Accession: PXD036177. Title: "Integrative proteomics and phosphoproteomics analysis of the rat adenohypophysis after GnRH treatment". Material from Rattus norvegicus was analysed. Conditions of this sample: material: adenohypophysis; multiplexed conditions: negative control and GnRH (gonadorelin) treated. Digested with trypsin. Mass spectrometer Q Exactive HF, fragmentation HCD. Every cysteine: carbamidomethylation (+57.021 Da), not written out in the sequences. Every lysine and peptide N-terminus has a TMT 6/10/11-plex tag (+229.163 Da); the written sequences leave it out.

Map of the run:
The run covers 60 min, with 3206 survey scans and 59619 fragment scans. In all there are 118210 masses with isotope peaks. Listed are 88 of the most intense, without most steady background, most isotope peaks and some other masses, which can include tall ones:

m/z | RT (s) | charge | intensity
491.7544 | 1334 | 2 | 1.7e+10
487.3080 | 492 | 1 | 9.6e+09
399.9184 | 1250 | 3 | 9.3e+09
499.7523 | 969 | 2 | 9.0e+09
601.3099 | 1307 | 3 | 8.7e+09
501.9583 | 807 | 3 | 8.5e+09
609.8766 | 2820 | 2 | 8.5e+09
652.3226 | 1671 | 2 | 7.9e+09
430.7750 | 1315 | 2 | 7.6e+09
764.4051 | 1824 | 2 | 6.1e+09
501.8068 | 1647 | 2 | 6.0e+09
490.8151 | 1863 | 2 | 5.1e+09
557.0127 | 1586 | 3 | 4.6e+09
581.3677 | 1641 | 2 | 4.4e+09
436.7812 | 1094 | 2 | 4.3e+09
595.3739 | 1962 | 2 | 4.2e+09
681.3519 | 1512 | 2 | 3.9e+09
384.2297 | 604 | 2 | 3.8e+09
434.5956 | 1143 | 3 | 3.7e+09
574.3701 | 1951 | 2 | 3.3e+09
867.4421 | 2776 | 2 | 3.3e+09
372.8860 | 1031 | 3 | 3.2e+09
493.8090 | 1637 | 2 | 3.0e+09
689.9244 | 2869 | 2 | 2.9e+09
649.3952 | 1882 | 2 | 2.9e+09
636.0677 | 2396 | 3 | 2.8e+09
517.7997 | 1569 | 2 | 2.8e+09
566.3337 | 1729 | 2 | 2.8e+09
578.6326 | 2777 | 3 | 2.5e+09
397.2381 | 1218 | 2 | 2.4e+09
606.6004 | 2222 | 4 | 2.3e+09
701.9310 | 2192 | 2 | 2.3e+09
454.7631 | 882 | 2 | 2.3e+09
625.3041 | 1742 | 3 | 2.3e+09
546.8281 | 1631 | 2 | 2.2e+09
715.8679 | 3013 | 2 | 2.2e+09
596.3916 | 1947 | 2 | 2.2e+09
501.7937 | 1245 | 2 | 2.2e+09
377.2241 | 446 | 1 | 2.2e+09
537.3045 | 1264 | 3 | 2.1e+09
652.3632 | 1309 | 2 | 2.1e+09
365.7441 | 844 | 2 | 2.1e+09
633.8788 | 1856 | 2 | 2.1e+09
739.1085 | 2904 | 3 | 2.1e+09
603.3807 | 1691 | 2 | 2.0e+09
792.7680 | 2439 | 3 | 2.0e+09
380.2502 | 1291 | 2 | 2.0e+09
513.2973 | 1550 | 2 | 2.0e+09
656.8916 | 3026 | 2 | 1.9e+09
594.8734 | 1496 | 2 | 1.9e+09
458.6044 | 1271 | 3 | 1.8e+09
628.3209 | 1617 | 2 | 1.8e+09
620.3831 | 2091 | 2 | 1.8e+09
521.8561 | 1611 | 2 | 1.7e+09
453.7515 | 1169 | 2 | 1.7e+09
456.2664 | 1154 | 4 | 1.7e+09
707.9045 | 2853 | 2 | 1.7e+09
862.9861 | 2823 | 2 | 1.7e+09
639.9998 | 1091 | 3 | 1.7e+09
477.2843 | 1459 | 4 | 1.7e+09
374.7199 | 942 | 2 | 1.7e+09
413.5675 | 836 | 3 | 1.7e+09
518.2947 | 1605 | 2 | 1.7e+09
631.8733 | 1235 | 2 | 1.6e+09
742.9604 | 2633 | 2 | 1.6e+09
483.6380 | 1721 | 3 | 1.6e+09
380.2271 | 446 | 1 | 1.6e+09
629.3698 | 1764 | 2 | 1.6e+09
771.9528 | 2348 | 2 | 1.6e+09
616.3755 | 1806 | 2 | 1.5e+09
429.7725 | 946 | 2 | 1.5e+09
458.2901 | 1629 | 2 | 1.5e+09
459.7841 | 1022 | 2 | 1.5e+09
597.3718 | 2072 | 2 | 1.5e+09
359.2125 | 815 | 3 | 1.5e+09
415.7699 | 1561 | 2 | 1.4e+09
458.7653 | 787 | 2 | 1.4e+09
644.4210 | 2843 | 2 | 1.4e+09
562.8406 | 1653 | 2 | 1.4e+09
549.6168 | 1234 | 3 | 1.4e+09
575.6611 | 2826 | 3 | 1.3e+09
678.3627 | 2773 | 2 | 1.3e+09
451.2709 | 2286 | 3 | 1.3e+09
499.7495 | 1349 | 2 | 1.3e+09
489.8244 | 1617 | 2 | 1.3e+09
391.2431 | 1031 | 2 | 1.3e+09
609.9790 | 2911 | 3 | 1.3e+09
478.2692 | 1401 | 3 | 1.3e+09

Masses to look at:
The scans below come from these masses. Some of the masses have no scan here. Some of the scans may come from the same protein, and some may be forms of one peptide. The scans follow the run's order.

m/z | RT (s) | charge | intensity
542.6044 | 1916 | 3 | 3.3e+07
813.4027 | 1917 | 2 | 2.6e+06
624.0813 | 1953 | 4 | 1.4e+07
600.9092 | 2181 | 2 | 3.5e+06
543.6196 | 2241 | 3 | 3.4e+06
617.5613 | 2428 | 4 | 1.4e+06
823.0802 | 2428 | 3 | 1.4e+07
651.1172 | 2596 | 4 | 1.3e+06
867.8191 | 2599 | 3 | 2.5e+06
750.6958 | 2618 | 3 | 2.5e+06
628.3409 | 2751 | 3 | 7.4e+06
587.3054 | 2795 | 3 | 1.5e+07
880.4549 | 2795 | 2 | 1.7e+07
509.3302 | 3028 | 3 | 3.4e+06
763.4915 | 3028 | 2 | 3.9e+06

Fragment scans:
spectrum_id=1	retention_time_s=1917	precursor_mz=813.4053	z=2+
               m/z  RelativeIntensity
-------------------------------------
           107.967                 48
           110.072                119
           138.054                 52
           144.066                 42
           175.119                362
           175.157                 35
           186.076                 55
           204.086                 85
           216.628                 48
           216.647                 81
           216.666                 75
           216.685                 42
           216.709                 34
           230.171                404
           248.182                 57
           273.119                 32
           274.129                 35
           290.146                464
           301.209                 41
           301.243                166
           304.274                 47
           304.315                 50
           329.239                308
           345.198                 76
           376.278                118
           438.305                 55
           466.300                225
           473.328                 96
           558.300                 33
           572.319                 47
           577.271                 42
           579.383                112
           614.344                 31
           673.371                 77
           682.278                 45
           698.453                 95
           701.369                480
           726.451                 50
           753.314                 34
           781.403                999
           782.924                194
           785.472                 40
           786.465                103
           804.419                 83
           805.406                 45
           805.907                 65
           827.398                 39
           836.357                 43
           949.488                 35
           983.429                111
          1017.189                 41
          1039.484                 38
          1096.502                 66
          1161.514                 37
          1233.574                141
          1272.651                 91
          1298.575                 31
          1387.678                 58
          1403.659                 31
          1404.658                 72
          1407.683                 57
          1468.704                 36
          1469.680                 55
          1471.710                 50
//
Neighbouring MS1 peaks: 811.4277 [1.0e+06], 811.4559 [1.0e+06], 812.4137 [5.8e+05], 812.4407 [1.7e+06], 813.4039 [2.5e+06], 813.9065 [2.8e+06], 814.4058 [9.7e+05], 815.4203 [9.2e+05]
Fragment ions:
m/z 175.12: y1
m/z 290.15: y2
m/z 682.28: y6
m/z 753.31: y7
m/z 329.24: b1
m/z 466.30: b2
m/z 579.38: b3
m/z 726.45: b4
m/z 273.12: y2-NH3
m/z 836.36: y8-CH4SO
m/z 983.43: y9-CH4SO
m/z 1096.50: y10-CH4SO
m/z 1233.57: y11-CH4SO
m/z 1272.65: b10-CH4SO
m/z 1387.68: b11-CH4SO
m/z 301.24: a1
m/z 438.31: a2
m/z 698.45: a4
m/z 781.40: precursor-CH4SO^2
m/z 110.07: imm. H
m/z 230.17: tag ion
Possible sequences:
1. VHLFM[+15.9949]AGGYDDR - firm
Protein: Alpha-1,3/1,6-mannosyltransferase ALG2 (Alg2, A6KJG8)

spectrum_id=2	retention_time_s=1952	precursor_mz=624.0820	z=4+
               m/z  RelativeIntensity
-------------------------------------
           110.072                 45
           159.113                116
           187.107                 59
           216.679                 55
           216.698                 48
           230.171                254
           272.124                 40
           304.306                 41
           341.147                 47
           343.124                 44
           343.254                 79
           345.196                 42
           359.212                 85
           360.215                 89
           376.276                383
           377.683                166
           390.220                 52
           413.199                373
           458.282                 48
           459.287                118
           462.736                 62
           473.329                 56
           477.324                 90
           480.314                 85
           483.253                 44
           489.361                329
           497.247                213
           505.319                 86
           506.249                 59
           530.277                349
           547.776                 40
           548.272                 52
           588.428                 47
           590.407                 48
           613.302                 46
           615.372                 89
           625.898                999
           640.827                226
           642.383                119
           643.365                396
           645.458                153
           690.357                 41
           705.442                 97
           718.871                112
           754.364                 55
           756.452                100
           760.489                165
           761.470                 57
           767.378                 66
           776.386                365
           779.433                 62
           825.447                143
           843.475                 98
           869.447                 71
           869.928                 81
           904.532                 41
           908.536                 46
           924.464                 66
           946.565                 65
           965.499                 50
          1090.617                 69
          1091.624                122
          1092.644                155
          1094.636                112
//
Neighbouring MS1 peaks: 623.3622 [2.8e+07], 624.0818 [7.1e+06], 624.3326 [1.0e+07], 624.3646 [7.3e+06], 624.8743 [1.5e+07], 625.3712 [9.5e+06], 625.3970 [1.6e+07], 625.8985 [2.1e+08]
Fragment ions:
m/z 376.28: y1
m/z 505.32: y2
m/z 642.38: y3
m/z 779.43: y4
m/z 390.22: y4^2
m/z 965.50: y6
m/z 483.25: y6^2
m/z 547.78: y7^2
m/z 640.83: y9^2
m/z 690.36: y10^2
m/z 718.87: y11^2
m/z 776.39: y12^2
m/z 530.28: b3
m/z 643.37: b4
m/z 756.45: b5
m/z 843.48: b6
m/z 767.38: y12-H2O^2
m/z 272.12: internal VN[+0.9840]G
m/z 110.07: imm. H
m/z 230.17: tag ion
Possible sequences:
1. GDQLLSVN[+0.9840]GVSVEGEHHEK - firm
Protein: Protein lin-7 homolog C (Lin7c, Q792I0) (or a close relative)

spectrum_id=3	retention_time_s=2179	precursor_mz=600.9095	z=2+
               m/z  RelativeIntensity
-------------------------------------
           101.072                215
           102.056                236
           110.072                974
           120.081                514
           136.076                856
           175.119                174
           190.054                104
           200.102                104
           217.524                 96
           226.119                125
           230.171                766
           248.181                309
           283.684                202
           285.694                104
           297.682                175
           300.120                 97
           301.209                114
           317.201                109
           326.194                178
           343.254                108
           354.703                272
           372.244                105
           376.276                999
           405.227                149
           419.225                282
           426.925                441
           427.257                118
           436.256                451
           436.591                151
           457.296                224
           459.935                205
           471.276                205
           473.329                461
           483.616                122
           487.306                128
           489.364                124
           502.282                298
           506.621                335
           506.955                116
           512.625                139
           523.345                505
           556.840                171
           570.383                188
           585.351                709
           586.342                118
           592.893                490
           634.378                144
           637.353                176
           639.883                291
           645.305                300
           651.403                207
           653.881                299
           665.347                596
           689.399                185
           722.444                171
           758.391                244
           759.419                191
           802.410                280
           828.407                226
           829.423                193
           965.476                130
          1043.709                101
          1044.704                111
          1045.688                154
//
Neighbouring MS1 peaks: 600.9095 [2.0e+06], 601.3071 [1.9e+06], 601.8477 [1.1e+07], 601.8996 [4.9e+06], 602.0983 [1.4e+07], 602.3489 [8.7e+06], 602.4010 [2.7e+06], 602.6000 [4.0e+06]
Fragment ions:
m/z 376.28: y1
m/z 489.36: y2
m/z 301.21: b1
m/z 372.24: b2
m/z 230.17: tag ion
Possible sequences:
1. AALNLLK - tentative
2. AAIQVIK - speculative

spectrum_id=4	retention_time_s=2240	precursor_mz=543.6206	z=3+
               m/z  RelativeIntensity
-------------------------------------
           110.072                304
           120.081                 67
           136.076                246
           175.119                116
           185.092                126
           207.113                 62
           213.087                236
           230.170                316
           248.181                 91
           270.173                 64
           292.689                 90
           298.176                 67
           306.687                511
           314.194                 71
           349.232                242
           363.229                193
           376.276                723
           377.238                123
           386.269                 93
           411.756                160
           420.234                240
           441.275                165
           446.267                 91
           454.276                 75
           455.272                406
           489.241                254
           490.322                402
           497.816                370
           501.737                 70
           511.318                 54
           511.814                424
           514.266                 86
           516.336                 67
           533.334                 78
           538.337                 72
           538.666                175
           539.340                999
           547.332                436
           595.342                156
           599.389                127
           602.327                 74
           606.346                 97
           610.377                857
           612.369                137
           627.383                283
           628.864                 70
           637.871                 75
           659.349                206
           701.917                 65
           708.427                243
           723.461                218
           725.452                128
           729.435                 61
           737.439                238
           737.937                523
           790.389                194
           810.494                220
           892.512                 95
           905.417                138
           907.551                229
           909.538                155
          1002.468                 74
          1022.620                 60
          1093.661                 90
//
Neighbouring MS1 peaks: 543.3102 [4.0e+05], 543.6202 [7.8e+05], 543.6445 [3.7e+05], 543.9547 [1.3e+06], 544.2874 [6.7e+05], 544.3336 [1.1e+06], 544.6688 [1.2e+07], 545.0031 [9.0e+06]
Fragment ions:
m/z 175.12: y1
m/z 489.24: y5
m/z 602.33: y6
m/z 659.35: y7
m/z 790.39: y8
m/z 905.42: y9
m/z 1002.47: y10
m/z 501.74: y10^2
m/z 377.24: b1
m/z 490.32: b2
m/z 627.38: b3
m/z 314.19: b3^2
m/z 420.23: b5^2
m/z 514.27: b7^2
m/z 599.39: a3
m/z 110.07: imm. H
m/z 120.08: imm. F
m/z 230.17: tag ion
Possible sequences:
1. FLHPDMGIGGAER - firm
Protein: Alpha-1,3/1,6-mannosyltransferase ALG2 (Alg2, A6KJG8)

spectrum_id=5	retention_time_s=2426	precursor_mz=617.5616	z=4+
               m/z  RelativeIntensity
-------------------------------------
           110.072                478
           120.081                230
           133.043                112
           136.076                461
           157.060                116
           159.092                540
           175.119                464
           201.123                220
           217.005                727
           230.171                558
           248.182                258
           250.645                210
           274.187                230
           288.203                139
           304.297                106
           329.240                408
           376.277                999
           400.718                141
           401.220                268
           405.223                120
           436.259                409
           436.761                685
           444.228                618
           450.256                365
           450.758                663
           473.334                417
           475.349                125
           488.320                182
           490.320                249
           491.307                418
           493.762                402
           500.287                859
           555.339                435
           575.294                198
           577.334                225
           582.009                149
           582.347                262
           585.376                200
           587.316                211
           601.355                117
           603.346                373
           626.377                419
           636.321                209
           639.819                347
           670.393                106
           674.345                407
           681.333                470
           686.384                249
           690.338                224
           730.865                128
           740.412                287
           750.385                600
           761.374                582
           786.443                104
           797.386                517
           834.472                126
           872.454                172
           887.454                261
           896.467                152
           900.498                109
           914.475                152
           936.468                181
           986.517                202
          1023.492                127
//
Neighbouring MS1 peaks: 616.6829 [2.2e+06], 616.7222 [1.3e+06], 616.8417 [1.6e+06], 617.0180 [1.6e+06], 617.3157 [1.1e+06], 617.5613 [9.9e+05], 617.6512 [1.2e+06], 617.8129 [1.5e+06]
Fragment ions:
m/z 175.12: y1
m/z 274.19: y2
m/z 500.29: y4
m/z 250.65: y4^2
m/z 587.32: y5
m/z 674.35: y6
m/z 761.37: y7
m/z 750.39: b4
m/z 887.45: b5
m/z 444.23: b5^2
m/z 986.52: b6
m/z 493.76: b6^2
m/z 575.29: b7^2
m/z 639.82: b8^2
m/z 690.34: b9^2
m/z 797.39: b11^2
m/z 681.33: b9-H2O^2
m/z 730.87: b10-H2O^2
m/z 110.07: imm. H
m/z 136.08: imm. Y
m/z 230.17: tag ion
Possible sequences:
1. EVYEHVYETVDISSSPEVR - firm
Protein: Protein lin-7 homolog C (Lin7c, Q792I0)
Looks chimeric with: VPEANSSWM[+15.9949]DTVIR (3+, m/z 617.32): y2 288.20, y4 488.32, b3 555.34, y5 603.35, b4 626.38, b5 740.41, b7 914.48, y7 936.47, y8 1023.49

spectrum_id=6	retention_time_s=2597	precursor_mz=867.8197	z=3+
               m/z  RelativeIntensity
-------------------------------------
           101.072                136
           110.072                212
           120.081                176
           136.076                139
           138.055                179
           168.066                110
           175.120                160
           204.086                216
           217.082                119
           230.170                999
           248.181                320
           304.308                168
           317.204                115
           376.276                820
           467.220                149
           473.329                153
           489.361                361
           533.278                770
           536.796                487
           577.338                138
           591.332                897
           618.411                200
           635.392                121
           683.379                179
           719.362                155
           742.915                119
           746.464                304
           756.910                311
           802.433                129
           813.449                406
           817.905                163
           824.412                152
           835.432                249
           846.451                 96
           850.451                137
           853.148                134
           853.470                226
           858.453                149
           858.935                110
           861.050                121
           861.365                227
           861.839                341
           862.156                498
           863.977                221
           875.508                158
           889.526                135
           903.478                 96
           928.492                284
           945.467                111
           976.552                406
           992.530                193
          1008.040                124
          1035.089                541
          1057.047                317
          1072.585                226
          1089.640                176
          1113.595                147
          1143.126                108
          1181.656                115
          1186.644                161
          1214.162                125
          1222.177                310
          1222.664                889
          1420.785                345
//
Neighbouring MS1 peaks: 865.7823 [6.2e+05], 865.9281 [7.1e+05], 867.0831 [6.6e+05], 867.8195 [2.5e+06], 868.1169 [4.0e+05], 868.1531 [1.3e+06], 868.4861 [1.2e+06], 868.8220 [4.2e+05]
Fragment ions:
m/z 376.28: y1
m/z 489.36: y2
m/z 618.41: y3
m/z 746.46: y4
m/z 875.51: y5
m/z 976.55: y6
m/z 1089.64: y7
m/z 1420.79: y10
m/z 889.53: y11^2
m/z 1035.09: y14^2
m/z 1143.13: y16^2
m/z 317.20: b1
m/z 533.28: b3
m/z 824.41: b6
m/z 1181.66: b7
m/z 591.33: b7^2
m/z 683.38: b9^2
m/z 756.91: b10^2
m/z 813.45: b11^2
m/z 863.98: b12^2
m/z 928.49: b13^2
m/z 992.53: b14^2
m/z 1057.05: b15^2
m/z 1113.60: b16^2
m/z 862.16: precursor-NH3^3
m/z 217.08: internal TD
m/z 101.07: imm. Q
m/z 120.08: imm. F
m/z 136.08: imm. Y
m/z 230.17: tag ion
Possible sequences:
1. STDGAYKPSFLTEQELK - firm
Protein: Aryl hydrocarbon receptor nuclear translocator 2 (Arnt2, Q78E60)

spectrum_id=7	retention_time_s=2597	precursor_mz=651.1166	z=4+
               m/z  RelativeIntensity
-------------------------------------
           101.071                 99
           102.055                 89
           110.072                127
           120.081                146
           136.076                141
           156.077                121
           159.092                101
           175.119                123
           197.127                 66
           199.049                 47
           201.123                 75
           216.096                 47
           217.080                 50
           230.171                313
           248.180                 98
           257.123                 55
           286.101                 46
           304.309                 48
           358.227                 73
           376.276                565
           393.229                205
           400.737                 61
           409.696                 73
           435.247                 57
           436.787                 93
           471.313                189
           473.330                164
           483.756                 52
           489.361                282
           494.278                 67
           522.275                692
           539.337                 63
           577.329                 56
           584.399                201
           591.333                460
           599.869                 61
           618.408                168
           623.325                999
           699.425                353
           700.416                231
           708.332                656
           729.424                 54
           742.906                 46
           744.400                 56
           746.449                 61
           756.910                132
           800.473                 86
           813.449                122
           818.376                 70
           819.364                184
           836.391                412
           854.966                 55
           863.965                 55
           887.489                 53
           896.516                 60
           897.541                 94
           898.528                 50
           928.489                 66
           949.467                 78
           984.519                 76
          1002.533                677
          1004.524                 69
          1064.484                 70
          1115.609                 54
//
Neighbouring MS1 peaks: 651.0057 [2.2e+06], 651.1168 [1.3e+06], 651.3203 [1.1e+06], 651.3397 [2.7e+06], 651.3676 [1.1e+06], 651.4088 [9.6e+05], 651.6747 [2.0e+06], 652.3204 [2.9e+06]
The same neutral mass as scan 6, in a different charge state and at about the same time. The peaks in common include scan 6's b7^2, b10^2, b11^2, b12^2, b13^2, y1, y2 and y3.
Fragment ions:
m/z 376.28: y1
m/z 489.36: y2
m/z 618.41: y3
m/z 591.33: b7^2
m/z 756.91: b10^2
m/z 813.45: b11^2
m/z 863.97: b12^2
m/z 928.49: b13^2
m/z 729.42: y4-NH3
m/z 854.97: b12-H2O^2
m/z 101.07: imm. Q
m/z 102.06: imm. E
m/z 120.08: imm. F
m/z 136.08: imm. Y
m/z 230.17: tag ion
Possible sequences:
1. STDGAYKPSFLTEQELK - firm
Protein: Aryl hydrocarbon receptor nuclear translocator 2 (Arnt2, Q78E60)
Looks chimeric with: QLLDTSDIQGEEFAR (3+, m/z 651.01): y1 175.12, b2 471.31, b3 584.40, b4 699.43, y6 708.33, b5 800.47, y7 836.39, b7 1002.53, b8 1115.61

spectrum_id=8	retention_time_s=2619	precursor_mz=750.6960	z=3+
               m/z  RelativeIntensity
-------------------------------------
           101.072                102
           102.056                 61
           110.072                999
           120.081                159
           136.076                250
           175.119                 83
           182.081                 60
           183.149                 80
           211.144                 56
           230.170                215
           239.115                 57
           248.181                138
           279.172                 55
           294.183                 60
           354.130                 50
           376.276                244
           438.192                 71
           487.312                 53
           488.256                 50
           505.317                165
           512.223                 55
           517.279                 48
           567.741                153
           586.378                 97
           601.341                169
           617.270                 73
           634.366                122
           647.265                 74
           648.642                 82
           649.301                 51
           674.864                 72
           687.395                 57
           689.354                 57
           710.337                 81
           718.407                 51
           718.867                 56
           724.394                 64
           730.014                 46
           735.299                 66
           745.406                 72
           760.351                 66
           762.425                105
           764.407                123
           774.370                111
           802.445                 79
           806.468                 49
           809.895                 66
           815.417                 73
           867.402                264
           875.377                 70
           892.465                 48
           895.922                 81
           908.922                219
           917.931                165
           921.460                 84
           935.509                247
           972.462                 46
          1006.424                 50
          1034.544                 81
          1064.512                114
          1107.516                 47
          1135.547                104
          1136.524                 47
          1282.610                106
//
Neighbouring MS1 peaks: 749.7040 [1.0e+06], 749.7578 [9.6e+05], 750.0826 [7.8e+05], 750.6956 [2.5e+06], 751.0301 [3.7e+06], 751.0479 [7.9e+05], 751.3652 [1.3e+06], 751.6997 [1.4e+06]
Fragment ions:
m/z 279.17: y2
m/z 517.28: y4
m/z 488.26: b2
m/z 601.34: b3
m/z 764.41: b4
m/z 892.47: b5
m/z 1064.51: b7
m/z 1135.55: b8
m/z 1282.61: b9
m/z 710.34: b10^2
m/z 774.37: b11^2
m/z 809.90: b12^2
m/z 867.40: b13^2
m/z 917.93: b14^2
m/z 908.92: b14-H2O^2
m/z 239.12: internal TH
m/z 101.07: imm. Q
m/z 102.06: imm. E
m/z 110.07: imm. H
m/z 120.08: imm. F
m/z 136.08: imm. Y
m/z 230.17: tag ion
Possible sequences:
1. EELYQGDAFHQADTHIF - firm
Protein: Glucose-6-phosphate 1-dehydrogenase (G6pdx, P05370)

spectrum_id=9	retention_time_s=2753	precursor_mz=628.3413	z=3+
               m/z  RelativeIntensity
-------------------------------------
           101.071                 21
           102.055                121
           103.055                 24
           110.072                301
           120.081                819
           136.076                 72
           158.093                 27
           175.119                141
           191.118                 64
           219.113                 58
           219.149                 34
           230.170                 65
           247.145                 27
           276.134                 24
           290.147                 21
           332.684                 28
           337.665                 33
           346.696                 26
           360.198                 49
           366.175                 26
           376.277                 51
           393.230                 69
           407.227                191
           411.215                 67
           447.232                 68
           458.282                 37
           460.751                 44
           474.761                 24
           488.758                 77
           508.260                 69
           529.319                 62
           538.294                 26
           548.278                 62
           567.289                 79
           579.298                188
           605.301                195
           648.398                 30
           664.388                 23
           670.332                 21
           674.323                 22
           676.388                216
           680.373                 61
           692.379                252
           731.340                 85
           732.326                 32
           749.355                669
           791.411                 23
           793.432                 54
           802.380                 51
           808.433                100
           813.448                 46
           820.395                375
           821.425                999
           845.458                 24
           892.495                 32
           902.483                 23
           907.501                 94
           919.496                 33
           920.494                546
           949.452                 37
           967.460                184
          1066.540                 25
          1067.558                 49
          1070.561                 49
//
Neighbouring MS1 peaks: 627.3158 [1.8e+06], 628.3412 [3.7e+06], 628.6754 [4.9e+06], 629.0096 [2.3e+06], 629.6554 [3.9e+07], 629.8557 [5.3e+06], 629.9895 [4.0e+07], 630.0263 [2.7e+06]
Fragment ions:
m/z 175.12: y1
m/z 567.29: y5
m/z 680.37: y6
m/z 808.43: y7
m/z 907.50: y8
m/z 1070.56: y9
m/z 458.28: b2
m/z 529.32: b3
m/z 676.39: b4
m/z 813.45: b5
m/z 407.23: b5^2
m/z 488.76: b6^2
m/z 538.29: b7^2
m/z 158.09: y1-NH3
m/z 791.41: y7-NH3
m/z 101.07: imm. Q
m/z 110.07: imm. H
m/z 120.08: imm. F
m/z 136.08: imm. Y
m/z 230.17: tag ion
Possible sequences:
1. IDAFHYVQLGTAYR - firm
Protein: Protein polybromo-1 (rCG_42310, A6KG07)

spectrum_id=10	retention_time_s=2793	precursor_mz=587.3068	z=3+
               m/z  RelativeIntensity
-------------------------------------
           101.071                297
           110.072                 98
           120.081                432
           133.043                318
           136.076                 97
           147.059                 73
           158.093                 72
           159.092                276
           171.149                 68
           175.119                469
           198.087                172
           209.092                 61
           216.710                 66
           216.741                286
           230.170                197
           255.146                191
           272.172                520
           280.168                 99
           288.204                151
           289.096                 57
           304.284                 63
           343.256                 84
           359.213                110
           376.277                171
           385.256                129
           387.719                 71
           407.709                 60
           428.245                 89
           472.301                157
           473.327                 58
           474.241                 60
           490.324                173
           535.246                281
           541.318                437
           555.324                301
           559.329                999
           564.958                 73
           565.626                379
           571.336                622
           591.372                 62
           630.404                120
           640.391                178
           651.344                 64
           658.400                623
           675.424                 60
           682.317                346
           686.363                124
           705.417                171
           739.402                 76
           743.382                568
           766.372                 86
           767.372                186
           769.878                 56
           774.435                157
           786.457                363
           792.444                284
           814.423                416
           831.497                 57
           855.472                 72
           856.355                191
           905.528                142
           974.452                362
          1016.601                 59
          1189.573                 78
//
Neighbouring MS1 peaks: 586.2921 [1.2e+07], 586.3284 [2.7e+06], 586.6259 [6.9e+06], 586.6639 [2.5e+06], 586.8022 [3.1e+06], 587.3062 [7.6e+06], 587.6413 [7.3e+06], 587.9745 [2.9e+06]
Fragment ions:
m/z 175.12: y1
m/z 272.17: y2
m/z 385.26: y3
m/z 571.34: y4
m/z 686.36: y5
m/z 743.38: y6
m/z 814.42: y7
m/z 974.45: y8
m/z 359.21: b1
m/z 472.30: b2
m/z 559.33: b3
m/z 658.40: b4
m/z 786.46: b5
m/z 1189.57: b9
m/z 158.09: y1-NH3
m/z 255.15: y2-NH3
m/z 541.32: b3-H2O
m/z 640.39: b4-H2O
m/z 630.40: a4
m/z 289.10: internal QC
m/z 101.07: imm. Q
m/z 133.04: imm. C(cam)
m/z 159.09: imm. W
m/z 230.17: tag ion
Possible sequences:
1. ELSVQCAGDWLPR - firm
Protein: Alpha-1,3/1,6-mannosyltransferase ALG2 (Alg2, A6KJG8)

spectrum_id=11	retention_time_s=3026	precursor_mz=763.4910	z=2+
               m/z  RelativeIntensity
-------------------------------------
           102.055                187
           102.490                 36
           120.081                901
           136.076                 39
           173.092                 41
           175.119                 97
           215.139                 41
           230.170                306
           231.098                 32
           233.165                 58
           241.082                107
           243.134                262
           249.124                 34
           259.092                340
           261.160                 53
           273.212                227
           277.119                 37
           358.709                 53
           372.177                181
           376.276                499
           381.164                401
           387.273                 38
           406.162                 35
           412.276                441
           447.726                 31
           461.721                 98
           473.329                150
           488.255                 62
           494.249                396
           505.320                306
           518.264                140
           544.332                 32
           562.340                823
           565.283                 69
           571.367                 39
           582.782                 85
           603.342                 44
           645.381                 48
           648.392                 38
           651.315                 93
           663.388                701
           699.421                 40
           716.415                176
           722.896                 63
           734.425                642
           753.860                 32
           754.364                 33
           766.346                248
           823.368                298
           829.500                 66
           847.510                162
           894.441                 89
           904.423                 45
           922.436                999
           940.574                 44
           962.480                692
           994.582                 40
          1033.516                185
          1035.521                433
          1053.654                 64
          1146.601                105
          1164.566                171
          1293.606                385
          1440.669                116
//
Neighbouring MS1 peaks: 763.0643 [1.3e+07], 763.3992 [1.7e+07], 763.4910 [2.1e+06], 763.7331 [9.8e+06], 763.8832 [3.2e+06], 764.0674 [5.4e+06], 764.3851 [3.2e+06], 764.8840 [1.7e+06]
Fragment ions:
m/z 376.28: y1
m/z 473.33: y2
m/z 571.37: b3
m/z 699.42: b4
m/z 940.57: b6
m/z 1053.65: b7
m/z 230.17: tag ion
Possible sequences:
1. DLLQQLLPK - good
Protein: General transcription factor IIH subunit 1 (Gtf2h1, D3ZYG3)

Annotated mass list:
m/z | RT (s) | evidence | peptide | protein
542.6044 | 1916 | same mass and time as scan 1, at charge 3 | VHLFM[+15.9949]AGGYDDR | Alg2
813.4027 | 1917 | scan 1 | VHLFM[+15.9949]AGGYDDR | Alg2
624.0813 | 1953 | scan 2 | GDQLLSVN[+0.9840]GVSVEGEHHEK | Lin7c (or a close relative)
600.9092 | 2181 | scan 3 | AALNLLK (only a guess) | -
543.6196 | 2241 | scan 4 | FLHPDMGIGGAER | Alg2
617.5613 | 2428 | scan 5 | EVYEHVYETVDISSSPEVR | Lin7c
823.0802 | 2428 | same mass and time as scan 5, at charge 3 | EVYEHVYETVDISSSPEVR | Lin7c
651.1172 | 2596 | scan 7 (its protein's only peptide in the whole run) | STDGAYKPSFLTEQELK | Arnt2 (rests on one peptide)
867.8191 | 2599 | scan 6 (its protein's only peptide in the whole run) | STDGAYKPSFLTEQELK | Arnt2 (rests on one peptide)
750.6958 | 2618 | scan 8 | EELYQGDAFHQADTHIF | G6pdx
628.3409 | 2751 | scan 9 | IDAFHYVQLGTAYR | Protein polybromo-1 (A6KG07)
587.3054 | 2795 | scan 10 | ELSVQCAGDWLPR | Alg2
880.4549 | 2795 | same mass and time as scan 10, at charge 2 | ELSVQCAGDWLPR | Alg2
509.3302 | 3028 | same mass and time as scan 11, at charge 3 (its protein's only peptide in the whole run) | DLLQQLLPK | Gtf2h1 (rests on one peptide)
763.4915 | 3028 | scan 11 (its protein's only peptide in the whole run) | DLLQQLLPK | Gtf2h1 (rests on one peptide)

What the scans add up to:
- Scans 1, 4 and 10: 3 peptides of Alpha-1,3/1,6-mannosyltransferase ALG2 (Alg2, A6KJG8). These scans cover residues 19-31, 65-77 and 262-273 of its 415 residues.
- Scans 2 and 5: 2 peptides of Protein lin-7 homolog C (Lin7c, Q792I0). These scans cover residues 52-70 and 137-155 of its 197 residues. 1 of the peptides could also come from a close relative.